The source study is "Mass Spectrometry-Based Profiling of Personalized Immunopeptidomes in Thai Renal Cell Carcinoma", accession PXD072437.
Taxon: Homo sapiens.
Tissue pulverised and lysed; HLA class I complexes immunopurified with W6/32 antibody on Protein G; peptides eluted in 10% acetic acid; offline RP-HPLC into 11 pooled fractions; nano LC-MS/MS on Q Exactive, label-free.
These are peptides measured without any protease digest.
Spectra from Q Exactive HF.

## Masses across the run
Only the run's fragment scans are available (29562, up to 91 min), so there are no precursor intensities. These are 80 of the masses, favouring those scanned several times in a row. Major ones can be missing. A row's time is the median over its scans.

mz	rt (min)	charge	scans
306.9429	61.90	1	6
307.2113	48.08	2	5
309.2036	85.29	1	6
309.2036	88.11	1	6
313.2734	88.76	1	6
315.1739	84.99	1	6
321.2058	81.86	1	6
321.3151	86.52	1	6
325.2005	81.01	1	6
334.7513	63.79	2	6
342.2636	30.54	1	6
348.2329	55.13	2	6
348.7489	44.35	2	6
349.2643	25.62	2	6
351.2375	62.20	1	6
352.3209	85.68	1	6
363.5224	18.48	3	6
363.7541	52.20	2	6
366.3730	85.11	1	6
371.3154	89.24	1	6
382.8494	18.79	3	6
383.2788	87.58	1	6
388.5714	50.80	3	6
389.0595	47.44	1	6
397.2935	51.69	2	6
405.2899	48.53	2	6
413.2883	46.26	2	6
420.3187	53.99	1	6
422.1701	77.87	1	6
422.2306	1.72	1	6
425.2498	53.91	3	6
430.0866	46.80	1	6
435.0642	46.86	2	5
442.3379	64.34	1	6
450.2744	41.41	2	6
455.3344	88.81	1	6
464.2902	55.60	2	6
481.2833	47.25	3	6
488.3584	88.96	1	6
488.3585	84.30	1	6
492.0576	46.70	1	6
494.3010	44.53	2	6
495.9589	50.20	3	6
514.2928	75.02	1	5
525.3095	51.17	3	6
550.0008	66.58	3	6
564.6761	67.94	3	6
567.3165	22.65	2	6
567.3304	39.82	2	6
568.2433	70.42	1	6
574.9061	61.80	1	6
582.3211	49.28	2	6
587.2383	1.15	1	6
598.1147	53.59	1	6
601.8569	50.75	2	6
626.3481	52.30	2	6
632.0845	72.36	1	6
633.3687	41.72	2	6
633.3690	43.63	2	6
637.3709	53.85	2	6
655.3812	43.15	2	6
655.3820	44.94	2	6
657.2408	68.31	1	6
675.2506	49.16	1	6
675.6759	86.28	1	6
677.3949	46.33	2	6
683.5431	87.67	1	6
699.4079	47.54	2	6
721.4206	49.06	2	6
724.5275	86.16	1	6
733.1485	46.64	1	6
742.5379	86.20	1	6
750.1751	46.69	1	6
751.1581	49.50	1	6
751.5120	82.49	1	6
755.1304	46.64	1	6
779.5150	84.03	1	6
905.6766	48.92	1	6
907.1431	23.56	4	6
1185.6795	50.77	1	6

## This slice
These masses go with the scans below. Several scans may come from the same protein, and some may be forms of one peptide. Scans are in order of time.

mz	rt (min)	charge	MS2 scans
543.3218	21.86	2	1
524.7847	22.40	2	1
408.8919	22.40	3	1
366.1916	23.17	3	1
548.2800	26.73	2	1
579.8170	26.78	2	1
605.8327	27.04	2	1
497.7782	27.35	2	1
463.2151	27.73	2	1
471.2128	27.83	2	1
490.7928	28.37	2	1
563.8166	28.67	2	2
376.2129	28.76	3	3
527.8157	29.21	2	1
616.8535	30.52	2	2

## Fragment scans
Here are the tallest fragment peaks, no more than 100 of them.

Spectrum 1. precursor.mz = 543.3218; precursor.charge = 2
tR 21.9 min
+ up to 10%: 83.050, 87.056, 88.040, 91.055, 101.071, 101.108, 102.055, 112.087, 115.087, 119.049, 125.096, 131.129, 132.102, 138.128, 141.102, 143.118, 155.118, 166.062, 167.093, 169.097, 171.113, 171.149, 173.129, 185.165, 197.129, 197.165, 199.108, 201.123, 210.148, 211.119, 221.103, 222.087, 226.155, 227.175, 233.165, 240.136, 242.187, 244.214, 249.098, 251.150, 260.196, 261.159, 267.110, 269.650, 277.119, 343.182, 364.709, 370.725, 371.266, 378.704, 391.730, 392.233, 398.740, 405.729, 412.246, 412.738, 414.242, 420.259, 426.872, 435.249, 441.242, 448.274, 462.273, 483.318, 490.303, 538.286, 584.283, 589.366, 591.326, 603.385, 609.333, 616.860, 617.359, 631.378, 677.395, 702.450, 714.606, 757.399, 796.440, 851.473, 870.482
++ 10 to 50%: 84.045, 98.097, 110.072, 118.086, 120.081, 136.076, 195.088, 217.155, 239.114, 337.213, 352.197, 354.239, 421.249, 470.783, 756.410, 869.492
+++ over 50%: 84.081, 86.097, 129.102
Likeliest peptide: THLKEFLVV (0.99)
Annotation:
mz,ion
84.045,immonium E-H2O
84.081,immonium K-NH3
86.097,immonium L/I
101.108,immonium K
102.055,immonium E
110.072,immonium H
118.086,y(1)
120.081,immonium F
211.119,a(2)
217.155,y(2)
221.103,b(2)-H2O
239.114,b(2)
352.197,b(3)
378.704,b(6)(2+)
435.249,b(7)(2+)
591.326,b(5)-H2O
609.333,b(5)
756.410,b(6)
851.473,b(7)-H2O
869.492,b(7)

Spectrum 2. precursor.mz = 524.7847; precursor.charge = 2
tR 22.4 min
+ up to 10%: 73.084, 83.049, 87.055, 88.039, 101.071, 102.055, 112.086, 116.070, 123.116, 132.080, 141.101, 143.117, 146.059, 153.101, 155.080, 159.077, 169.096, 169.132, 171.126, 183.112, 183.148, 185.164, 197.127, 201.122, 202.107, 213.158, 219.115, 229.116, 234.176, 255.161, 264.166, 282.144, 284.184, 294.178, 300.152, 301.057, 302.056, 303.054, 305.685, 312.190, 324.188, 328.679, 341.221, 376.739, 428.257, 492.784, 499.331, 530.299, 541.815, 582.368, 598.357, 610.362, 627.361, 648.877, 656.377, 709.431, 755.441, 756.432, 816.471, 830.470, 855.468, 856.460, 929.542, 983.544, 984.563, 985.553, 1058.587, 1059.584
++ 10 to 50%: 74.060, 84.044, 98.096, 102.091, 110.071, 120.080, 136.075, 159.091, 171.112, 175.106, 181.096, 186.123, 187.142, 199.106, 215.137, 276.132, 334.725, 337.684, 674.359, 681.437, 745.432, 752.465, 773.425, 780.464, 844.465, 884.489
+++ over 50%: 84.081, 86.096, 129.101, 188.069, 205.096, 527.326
Likeliest peptide: RAVTVM[Oxidation]VAW (0.98)
Annotation:
mz,ion
74.060,immonium T
112.086,immonium R-NH3
159.091,immonium W
205.096,y(1)
255.161,b(5)-H2O(2+)
264.166,b(5)(2+)
276.132,y(2)
328.679,b(6)-H2O(2+)
337.684,b(6)(2+)
428.257,b(4)
492.784,precursor-CH4SO(2+)
499.331,a(5)
527.326,b(5)
610.362,b(6)-CH4SO
674.359,b(6)
709.431,b(7)-CH4SO
745.432,a(7)
773.425,b(7)
780.464,b(8)-CH4SO
816.471,a(8)
844.465,b(8)

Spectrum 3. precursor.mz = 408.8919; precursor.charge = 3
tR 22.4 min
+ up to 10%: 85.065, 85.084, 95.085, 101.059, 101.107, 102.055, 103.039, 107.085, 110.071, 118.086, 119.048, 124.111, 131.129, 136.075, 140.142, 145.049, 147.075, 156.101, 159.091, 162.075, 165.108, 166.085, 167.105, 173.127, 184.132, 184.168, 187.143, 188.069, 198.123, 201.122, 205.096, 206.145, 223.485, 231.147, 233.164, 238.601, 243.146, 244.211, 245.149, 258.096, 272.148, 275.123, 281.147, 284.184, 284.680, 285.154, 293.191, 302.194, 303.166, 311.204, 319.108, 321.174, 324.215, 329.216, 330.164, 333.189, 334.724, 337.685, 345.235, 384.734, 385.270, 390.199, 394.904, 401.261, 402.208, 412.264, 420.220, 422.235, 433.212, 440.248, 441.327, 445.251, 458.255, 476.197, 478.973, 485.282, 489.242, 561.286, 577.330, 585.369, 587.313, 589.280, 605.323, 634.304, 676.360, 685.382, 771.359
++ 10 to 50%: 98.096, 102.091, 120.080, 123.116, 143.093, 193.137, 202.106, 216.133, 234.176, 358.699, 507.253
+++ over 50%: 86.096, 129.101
Likeliest peptide: KSIEFLSSKW (0.99)
Annotation:
mz,ion
86.096,immonium L/I
101.107,a(1)
102.055,immonium E
120.080,immonium F
159.091,immonium W
198.123,b(2)-H2O
205.096,y(1)
216.133,b(2)
303.166,b(5)(2+)
311.204,b(3)-H2O
329.216,b(3)
330.164,int. SIE
333.189,y(2)
390.199,int. IEF
402.208,y(3)-H2O
420.220,y(3)
440.248,b(4)-H2O
458.255,b(4)
489.242,y(4)-H2O
507.253,y(4)
577.330,a(5)
587.313,b(5)-H2O
605.323,b(5)

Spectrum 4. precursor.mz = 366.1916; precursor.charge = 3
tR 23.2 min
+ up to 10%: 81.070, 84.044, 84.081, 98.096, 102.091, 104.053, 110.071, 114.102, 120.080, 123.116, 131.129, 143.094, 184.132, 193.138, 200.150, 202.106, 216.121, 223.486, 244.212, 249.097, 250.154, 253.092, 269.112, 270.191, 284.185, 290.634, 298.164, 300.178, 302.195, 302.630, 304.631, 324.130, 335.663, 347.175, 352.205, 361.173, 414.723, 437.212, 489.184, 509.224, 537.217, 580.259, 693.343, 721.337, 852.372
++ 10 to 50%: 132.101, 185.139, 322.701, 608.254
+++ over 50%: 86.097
Likeliest peptide: FHDHALMII (0.98)
Annotation:
mz,ion
86.097,immonium L/I
104.053,immonium M
110.071,immonium H
120.080,immonium F
132.101,y(1)
253.092,int. HD
269.112,b(4)(2+)
304.631,b(5)(2+)
324.130,int. DHA
361.173,b(6)(2+)
437.212,int. DHAL
509.224,a(4)
537.217,b(4)
580.259,a(5)
608.254,b(5)
693.343,a(6)
721.337,b(6)
852.372,b(7)

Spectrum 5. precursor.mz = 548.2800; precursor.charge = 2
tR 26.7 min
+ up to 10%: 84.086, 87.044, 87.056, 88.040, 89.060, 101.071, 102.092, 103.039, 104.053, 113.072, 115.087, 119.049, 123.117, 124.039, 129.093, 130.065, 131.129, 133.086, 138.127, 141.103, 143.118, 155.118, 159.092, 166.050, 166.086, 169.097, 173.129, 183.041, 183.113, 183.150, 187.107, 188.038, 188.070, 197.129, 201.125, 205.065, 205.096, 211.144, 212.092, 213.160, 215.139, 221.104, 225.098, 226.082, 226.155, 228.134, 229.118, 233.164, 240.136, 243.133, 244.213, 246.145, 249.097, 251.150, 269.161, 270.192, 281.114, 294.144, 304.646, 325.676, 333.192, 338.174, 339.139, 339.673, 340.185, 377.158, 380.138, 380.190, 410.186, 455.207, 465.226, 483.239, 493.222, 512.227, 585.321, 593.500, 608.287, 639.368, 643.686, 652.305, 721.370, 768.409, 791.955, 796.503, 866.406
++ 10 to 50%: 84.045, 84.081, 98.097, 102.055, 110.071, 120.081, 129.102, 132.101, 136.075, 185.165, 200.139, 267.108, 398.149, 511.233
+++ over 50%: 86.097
Likeliest peptide: EHMIPIENL (0.99)
Annotation:
mz,ion
84.045,immonium E-H2O
86.097,immonium L/I
87.056,immonium N
102.055,a(1)
104.053,immonium M
110.071,immonium H
132.101,y(1)
228.134,y(2)-H2O
229.118,y(2)-NH3
246.145,y(2)
249.097,b(2)-H2O
267.108,b(2)
304.646,b(5)(2+)
340.185,int. PIE
380.138,b(3)-H2O
398.149,b(3)
483.239,a(4)
493.222,b(4)-H2O
511.233,b(4)
585.321,y(5)
608.287,b(5)
721.370,b(6)

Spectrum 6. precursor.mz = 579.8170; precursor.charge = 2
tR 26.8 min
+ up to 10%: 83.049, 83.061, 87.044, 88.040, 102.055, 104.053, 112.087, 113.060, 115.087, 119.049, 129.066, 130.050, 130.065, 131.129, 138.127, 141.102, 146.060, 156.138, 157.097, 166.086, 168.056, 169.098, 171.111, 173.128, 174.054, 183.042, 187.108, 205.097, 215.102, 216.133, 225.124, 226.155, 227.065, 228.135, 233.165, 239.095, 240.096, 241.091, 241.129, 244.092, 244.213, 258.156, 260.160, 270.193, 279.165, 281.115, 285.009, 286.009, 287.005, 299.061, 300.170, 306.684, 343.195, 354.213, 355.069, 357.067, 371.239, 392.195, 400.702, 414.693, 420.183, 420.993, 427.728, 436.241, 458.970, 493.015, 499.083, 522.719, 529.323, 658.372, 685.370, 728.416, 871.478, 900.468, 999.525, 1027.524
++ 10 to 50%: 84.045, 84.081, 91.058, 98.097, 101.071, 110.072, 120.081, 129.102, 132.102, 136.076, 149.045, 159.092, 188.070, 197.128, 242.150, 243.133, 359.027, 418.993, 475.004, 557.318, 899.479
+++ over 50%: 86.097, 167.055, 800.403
Likeliest peptide: TRIWQDVQL (0.99)
Annotation:
mz,ion
84.045,immonium Q-NH3
86.097,immonium L/I
88.040,immonium D
101.071,immonium Q
112.087,immonium R-NH3
132.102,y(1)
159.092,immonium W
241.129,b(2)-NH3
242.150,y(2)-H2O
243.133,y(2)-NH3
258.156,b(2)
260.160,y(2)
279.165,b(4)(2+)
343.195,b(5)(2+)
354.213,b(3)-NH3
371.239,b(3)
392.195,b(6)-NH3(2+)
400.702,b(6)(2+)
529.323,a(4)
557.318,b(4)
685.370,b(5)
800.403,b(6)
871.478,a(7)
899.479,b(7)
1027.524,b(8)

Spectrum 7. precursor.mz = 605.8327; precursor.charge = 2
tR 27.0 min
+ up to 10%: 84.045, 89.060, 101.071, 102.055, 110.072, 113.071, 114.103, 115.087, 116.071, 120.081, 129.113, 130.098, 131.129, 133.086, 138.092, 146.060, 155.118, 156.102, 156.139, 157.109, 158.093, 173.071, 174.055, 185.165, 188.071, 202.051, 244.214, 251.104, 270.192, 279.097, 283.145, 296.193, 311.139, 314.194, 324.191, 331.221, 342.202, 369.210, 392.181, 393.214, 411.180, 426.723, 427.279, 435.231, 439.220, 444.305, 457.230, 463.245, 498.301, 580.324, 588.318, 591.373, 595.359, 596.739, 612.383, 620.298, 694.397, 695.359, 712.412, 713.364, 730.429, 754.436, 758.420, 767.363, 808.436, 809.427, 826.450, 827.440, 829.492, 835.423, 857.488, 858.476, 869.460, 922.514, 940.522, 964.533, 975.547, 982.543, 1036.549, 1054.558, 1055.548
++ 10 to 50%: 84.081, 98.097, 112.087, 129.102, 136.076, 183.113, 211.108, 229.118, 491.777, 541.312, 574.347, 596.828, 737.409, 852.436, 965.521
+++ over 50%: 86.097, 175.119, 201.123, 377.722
Likeliest peptide: EVLDYFLRR (0.99)
Annotation:
mz,ion
84.045,immonium E-H2O
86.097,immonium L/I
102.055,a(1)
112.087,immonium R-NH3
120.081,immonium F
129.113,immonium R
136.076,immonium Y
157.109,y(1)-H2O
158.093,y(1)-NH3
175.119,y(1)
201.123,a(2)
211.108,b(2)-H2O
229.118,b(2)
251.104,int. DY-CO
270.192,int. LR
279.097,int. DY
283.145,int. YF-CO
296.193,y(4)(2+)
311.139,int. YF
314.194,y(2)-NH3
324.191,b(3)-H2O
331.221,y(2)
342.202,b(3)
369.210,y(5)-NH3(2+)
377.722,y(5)(2+)
392.181,int. LDY
426.723,y(6)-NH3(2+)
427.279,y(3)-NH3
435.231,y(6)(2+)
439.220,b(4)-H2O
444.305,y(3)
457.230,b(4)
491.777,y(7)(2+)
541.312,y(8)(2+)
574.347,y(4)-NH3
580.324,int. YFLR
591.373,y(4)
596.828,precursor-H2O(2+)
620.298,b(5)
737.409,y(5)-NH3
754.436,y(5)
767.363,b(6)
852.436,y(6)-NH3
869.460,y(6)
964.533,y(7)-H2O
965.521,y(7)-NH3
982.543,y(7)
1036.549,b(8)

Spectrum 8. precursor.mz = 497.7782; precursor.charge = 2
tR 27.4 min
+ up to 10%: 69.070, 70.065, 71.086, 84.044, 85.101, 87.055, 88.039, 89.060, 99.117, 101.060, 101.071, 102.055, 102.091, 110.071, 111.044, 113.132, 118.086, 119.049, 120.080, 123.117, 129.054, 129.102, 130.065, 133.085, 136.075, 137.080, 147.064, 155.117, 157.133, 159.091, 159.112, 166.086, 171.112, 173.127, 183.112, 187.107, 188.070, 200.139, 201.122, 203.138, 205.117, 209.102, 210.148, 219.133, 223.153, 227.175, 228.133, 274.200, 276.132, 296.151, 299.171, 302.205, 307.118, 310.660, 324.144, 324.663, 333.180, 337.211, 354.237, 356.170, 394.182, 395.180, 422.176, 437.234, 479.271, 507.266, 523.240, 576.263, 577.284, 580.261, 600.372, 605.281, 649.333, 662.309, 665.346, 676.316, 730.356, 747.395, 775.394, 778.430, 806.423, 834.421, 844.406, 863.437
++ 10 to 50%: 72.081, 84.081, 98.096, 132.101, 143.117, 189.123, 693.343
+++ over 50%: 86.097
Likeliest peptide: WHAQGIIGL (0.99)
Annotation:
mz,ion
84.044,immonium Q-NH3
86.097,immonium L/I
101.071,immonium Q
110.071,immonium H
132.101,y(1)
159.091,immonium W
171.112,y(2)-H2O
189.123,y(2)
209.102,int. HA
227.175,int. II
296.151,a(2)
299.171,int. QGI
302.205,y(3)
324.144,b(2)
394.182,int. HAQG
395.180,b(3)
523.240,b(4)
580.261,b(5)
600.372,y(6)
665.346,a(6)
676.316,b(6)-NH3
693.343,b(6)
778.430,a(7)
806.423,b(7)

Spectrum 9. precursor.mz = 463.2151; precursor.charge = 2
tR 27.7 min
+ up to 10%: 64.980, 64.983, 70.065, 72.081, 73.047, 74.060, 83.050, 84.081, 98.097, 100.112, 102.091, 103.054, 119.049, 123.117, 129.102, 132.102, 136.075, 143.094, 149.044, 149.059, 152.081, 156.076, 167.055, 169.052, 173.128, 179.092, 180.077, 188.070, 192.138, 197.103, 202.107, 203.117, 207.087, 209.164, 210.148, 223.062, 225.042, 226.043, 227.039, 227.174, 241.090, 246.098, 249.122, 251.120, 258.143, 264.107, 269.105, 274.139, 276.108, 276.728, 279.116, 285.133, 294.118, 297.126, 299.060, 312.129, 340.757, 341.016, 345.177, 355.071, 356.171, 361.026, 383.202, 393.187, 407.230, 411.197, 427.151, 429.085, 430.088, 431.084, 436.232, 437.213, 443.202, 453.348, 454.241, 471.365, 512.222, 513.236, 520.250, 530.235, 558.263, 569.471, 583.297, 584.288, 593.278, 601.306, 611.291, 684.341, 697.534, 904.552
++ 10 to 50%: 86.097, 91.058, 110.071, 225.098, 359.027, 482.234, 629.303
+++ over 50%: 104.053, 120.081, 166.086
Likeliest peptide: HSSVAFMF (0.98)
Annotation:
mz,ion
72.081,immonium V
104.053,immonium M
110.071,immonium H
120.081,immonium F
166.086,y(1)
197.103,a(2)
207.087,b(2)-H2O
225.098,b(2)
258.143,int. SVA
274.139,int. SSV
279.116,y(2)-H2O
294.118,b(3)-H2O
297.126,y(2)
312.129,b(3)
345.177,int. SSVA
383.202,a(4)
393.187,b(4)-H2O
411.197,b(4)
454.241,a(5)
482.234,b(5)
601.306,a(6)
611.291,b(6)-H2O
629.303,b(6)

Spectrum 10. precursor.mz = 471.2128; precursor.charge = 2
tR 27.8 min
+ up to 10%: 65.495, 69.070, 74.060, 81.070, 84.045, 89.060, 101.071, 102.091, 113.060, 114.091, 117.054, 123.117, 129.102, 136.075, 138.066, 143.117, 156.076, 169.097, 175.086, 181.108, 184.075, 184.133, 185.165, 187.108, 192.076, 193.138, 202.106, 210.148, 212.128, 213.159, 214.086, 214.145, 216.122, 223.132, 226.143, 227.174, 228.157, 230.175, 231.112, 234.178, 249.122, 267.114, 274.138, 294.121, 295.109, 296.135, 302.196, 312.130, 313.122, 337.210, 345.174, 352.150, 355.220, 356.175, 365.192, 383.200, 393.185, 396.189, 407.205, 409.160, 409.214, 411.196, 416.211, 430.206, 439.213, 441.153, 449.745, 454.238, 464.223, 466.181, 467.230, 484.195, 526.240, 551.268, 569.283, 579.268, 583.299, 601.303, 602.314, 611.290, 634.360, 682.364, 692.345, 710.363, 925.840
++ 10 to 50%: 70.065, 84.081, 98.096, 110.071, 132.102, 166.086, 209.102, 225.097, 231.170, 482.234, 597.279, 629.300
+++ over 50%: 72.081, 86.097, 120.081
Relative to scan 9, the neutral mass is about 16.00 Da heavier. The peaks in common include that scan's b(2), b(3), b(4), b(5), b(6) and y(1). Shifted by that mass: that scan's y(2) to 313.122.
Likeliest peptide: HSSVAFM[Oxidation]F (0.99)
Annotation:
mz,ion
72.081,immonium V
110.071,immonium H
120.081,immonium F
166.086,y(1)
169.097,int. SV-H2O
187.108,int. SV
225.097,b(2)
249.122,y(2)-CH4SO
274.138,int. SSV
294.121,b(3)-H2O
295.109,y(2)-H2O
312.130,b(3)
313.122,y(2)
345.174,int. SSVA
383.200,a(4)
393.185,b(4)-H2O
396.189,y(3)-CH4SO
411.196,b(4)
439.213,precursor-CH4SO(2+)
454.238,a(5)
464.223,b(5)-H2O
467.230,y(4)-CH4SO
482.234,b(5)
601.303,a(6)
611.290,b(6)-H2O
629.300,b(6)

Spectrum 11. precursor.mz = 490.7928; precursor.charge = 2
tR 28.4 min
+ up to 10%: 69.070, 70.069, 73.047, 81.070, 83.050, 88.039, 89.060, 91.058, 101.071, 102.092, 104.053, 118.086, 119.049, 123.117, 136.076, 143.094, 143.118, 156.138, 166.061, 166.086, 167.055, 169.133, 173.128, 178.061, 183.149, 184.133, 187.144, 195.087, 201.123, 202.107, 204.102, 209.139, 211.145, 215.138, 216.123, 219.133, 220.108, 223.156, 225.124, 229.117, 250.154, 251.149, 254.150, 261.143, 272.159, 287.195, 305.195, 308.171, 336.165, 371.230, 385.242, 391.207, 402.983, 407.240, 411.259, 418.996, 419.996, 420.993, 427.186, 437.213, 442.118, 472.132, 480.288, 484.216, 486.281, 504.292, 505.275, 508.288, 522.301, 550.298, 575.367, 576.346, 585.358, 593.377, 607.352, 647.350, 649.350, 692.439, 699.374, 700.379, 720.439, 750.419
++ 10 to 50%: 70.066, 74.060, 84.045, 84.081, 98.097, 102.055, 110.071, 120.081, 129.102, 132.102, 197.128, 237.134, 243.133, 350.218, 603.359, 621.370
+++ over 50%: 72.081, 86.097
Likeliest peptide: VHIGTLVEL (0.95)
Annotation:
mz,ion
72.081,immonium V
74.060,immonium T
84.045,immonium E-H2O
86.097,immonium L/I
102.055,immonium E
110.071,immonium H
132.102,y(1)
187.144,int. TL-CO
197.128,int. TL-H2O
201.123,int. VE-CO
209.139,a(2)
215.138,int. TL
223.156,int. HI-CO
229.117,int. VE
237.134,b(2)
243.133,y(2)-H2O
251.149,int. HI
254.150,int. IGT-H2O
261.143,y(2)
272.159,int. IGT
308.171,int. HIG
350.218,b(3)
371.230,int. GTLV
385.242,int. IGTL
407.240,b(4)
508.288,b(5)
593.377,a(6)
603.359,b(6)-H2O
621.370,b(6)
692.439,a(7)
720.439,b(7)

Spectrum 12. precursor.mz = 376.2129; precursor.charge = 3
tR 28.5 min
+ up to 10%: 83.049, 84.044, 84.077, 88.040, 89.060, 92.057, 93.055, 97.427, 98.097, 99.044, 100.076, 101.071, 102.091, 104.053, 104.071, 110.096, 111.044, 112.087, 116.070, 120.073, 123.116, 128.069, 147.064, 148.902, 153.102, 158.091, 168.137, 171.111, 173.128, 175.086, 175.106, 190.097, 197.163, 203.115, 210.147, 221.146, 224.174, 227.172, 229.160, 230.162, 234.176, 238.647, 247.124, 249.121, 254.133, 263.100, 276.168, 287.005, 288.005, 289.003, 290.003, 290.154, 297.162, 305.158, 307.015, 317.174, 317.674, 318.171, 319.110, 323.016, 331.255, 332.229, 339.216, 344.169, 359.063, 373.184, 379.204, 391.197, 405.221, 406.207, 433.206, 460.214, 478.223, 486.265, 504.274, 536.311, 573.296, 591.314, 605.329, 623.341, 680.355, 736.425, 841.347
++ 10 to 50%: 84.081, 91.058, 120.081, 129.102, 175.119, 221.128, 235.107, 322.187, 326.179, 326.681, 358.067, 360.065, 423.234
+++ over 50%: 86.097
Likeliest peptide: DFKLSITFR (0.99)
Annotation:
mz,ion
84.081,immonium K-NH3
86.097,immonium L/I
88.040,a(1)
112.087,immonium R-NH3
120.081,immonium F
158.091,y(1)-NH3
175.119,y(1)
203.115,y(3)-H2O(2+)
221.128,int. TF-CO
235.107,a(2)
249.121,int. TF
263.100,b(2)
276.168,int. FK
305.158,y(2)-NH3
322.187,y(2)
373.184,b(3)-H2O
391.197,b(3)
405.221,y(3)-H2O
406.207,y(3)-NH3
423.234,y(3)
486.265,b(4)-H2O
504.274,b(4)
536.311,y(4)
573.296,b(5)-H2O
591.314,b(5)
605.329,y(5)-H2O
623.341,y(5)
736.425,y(6)

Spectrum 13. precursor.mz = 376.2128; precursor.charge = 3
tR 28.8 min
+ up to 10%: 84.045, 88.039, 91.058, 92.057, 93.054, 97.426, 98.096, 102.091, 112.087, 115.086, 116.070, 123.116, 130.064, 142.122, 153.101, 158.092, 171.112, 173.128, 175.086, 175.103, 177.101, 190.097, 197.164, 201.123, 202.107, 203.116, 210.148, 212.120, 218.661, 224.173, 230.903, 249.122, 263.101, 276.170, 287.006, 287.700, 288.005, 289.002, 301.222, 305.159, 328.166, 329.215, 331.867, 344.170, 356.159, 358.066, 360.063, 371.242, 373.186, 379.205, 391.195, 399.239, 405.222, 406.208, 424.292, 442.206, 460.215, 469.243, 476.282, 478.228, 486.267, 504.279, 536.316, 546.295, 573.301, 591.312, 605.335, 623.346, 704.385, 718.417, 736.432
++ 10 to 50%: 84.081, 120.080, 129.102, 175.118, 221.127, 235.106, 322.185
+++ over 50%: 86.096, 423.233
Same precursor as scan 12 and at about the same time. The peaks in common include that scan's b(4), b(5), y(1), y(2), y(3), y(4), y(5) and y(6).
Likeliest peptide: DFKLSITFR (0.99)
Annotation:
mz,ion
84.081,immonium K-NH3
86.096,immonium L/I
88.039,a(1)
112.087,immonium R-NH3
120.080,immonium F
158.092,y(1)-NH3
173.128,int. LS-CO
175.118,y(1)
201.123,int. LS
203.116,y(3)-H2O(2+)
212.120,y(3)(2+)
221.127,int. TF-CO
235.106,a(2)
249.122,int. TF
263.101,b(2)
276.170,int. FK
305.159,y(2)-NH3
322.185,y(2)
329.215,int. KLS
373.186,b(3)-H2O
391.195,b(3)
405.222,y(3)-H2O
406.208,y(3)-NH3
423.233,y(3)
476.282,a(4)
486.267,b(4)-H2O
504.279,b(4)
536.316,y(4)
573.301,b(5)-H2O
591.312,b(5)
605.335,y(5)-H2O
623.346,y(5)
718.417,y(6)-H2O
736.432,y(6)

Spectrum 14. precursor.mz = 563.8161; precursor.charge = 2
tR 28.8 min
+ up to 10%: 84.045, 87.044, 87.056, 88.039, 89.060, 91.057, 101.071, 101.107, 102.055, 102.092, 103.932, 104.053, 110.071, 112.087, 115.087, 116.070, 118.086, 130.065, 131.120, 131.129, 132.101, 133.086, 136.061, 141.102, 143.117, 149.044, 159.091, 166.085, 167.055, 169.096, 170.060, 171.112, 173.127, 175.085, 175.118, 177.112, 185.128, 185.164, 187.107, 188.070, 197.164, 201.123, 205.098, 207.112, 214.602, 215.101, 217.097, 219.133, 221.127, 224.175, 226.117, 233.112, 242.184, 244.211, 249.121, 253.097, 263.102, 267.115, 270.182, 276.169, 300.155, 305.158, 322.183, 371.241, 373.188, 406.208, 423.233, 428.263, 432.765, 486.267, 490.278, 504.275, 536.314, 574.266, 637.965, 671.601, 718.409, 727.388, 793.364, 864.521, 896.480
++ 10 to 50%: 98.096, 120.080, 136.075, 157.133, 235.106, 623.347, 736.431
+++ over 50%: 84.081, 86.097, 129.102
Same neutral mass as scan 12, at another charge and at about the same time. The peaks in common include scan 12's b(2), b(4), y(1), y(2), y(3), y(4), y(5) and y(6).
Likeliest peptide: DFKLSITFR (0.98)
Annotation:
mz,ion
84.081,immonium K-NH3
86.097,immonium L/I
88.039,a(1)
101.107,immonium K
112.087,immonium R-NH3
120.080,immonium F
175.118,y(1)
235.106,a(2)
263.102,b(2)
305.158,y(2)-NH3
322.183,y(2)
373.188,b(3)-H2O
406.208,y(3)-NH3
423.233,y(3)
432.765,y(7)(2+)
486.267,b(4)-H2O
504.275,b(4)
536.314,y(4)
623.347,y(5)
718.409,y(6)-H2O
736.431,y(6)
864.521,y(7)

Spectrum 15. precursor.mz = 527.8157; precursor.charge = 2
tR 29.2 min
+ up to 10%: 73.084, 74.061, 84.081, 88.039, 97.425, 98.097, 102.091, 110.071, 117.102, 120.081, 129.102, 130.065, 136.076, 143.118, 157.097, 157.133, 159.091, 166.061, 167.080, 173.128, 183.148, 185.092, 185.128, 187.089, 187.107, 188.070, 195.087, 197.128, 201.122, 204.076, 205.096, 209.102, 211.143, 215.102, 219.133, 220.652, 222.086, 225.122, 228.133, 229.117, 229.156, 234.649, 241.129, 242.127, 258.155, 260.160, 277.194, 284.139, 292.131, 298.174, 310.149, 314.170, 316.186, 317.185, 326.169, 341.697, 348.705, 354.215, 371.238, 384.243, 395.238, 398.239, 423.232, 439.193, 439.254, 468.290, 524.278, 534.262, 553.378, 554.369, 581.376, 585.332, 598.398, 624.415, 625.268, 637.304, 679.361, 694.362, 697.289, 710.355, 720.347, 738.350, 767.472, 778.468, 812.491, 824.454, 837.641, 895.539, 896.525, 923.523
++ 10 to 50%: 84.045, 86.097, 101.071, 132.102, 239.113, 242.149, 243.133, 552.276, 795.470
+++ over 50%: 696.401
Likeliest peptide: TRLPIDVQL (0.99)
Annotation:
mz,ion
74.061,a(1)
84.045,immonium Q-NH3
86.097,immonium L/I
88.039,immonium D
101.071,immonium Q
132.102,y(1)
183.148,int. LP-CO
187.107,int. DV-CO
201.122,int. ID-CO
211.143,int. LP
215.102,int. DV
228.133,int. VQ
229.117,int. ID
234.649,b(4)(2+)
241.129,b(2)-NH3
242.149,y(2)-H2O
243.133,y(2)-NH3
258.155,b(2)
260.160,y(2)
326.169,int. PID
348.705,b(6)(2+)
354.215,b(3)-NH3
371.238,b(3)
398.239,b(7)(2+)
439.254,int. LPID
468.290,b(4)
553.378,a(5)
581.376,b(5)
696.401,b(6)
767.472,a(7)
795.470,b(7)
895.539,a(8)
923.523,b(8)

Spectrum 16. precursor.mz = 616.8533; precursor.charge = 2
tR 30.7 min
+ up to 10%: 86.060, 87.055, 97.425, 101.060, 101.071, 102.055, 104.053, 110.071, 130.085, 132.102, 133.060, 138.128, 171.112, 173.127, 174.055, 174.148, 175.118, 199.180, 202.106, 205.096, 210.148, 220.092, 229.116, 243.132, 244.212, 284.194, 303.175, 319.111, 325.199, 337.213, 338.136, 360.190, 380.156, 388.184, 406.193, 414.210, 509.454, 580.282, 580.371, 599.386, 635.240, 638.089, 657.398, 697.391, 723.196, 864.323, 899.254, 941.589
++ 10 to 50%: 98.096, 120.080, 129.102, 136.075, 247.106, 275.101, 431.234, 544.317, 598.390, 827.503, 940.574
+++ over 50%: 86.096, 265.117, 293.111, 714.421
Likeliest peptide: EYIIGLLQQR (0.99)
Annotation:
mz,ion
86.096,immonium L/I
101.071,immonium Q
102.055,a(1)
136.075,immonium Y
171.112,int. IG
175.118,y(1)
265.117,a(2)
275.101,b(2)-H2O
284.194,int. IIG
293.111,b(2)
303.175,y(2)
388.184,b(3)-H2O
406.193,b(3)
414.210,y(3)-NH3
431.234,y(3)
544.317,y(4)
657.398,y(5)
697.391,y(6)-NH3
714.421,y(6)
827.503,y(7)

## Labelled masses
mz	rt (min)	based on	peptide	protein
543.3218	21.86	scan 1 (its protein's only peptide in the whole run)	THLKEFLVV	NCKAP1L (rests on one peptide)
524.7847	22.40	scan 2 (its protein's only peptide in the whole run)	RAVTVM[Oxidation]VAW	MARCHF6 (rests on one peptide)
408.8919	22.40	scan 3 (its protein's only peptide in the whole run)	KSIEFLSSKW	MTO1 (rests on one peptide)
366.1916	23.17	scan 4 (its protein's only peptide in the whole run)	FHDHALMII	MT-CO2 (rests on one peptide)
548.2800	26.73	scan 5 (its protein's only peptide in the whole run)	EHMIPIENL	LRP1 (rests on one peptide)
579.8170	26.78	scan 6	TRIWQDVQL	VPS50
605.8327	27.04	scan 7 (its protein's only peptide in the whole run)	EVLDYFLRR	INTS1 (rests on one peptide)
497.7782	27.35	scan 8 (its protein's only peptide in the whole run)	WHAQGIIGL	SERINC1 (rests on one peptide)
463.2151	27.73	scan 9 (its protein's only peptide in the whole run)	HSSVAFMF	C15orf39 (rests on one peptide)
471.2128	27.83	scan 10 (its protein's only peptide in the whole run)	HSSVAFM[Oxidation]F	C15orf39 (rests on one peptide)
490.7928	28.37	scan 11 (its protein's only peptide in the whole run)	VHIGTLVEL	CDC16 (rests on one peptide)
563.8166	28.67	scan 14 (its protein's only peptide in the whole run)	DFKLSITFR	F13A1 (rests on one peptide)
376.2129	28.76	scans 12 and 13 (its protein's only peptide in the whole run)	DFKLSITFR	F13A1 (rests on one peptide)
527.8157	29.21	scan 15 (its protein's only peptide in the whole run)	TRLPIDVQL	FBXO4 (rests on one peptide)
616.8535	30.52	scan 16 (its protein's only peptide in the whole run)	EYIIGLLQQR	FBXL5 (rests on one peptide)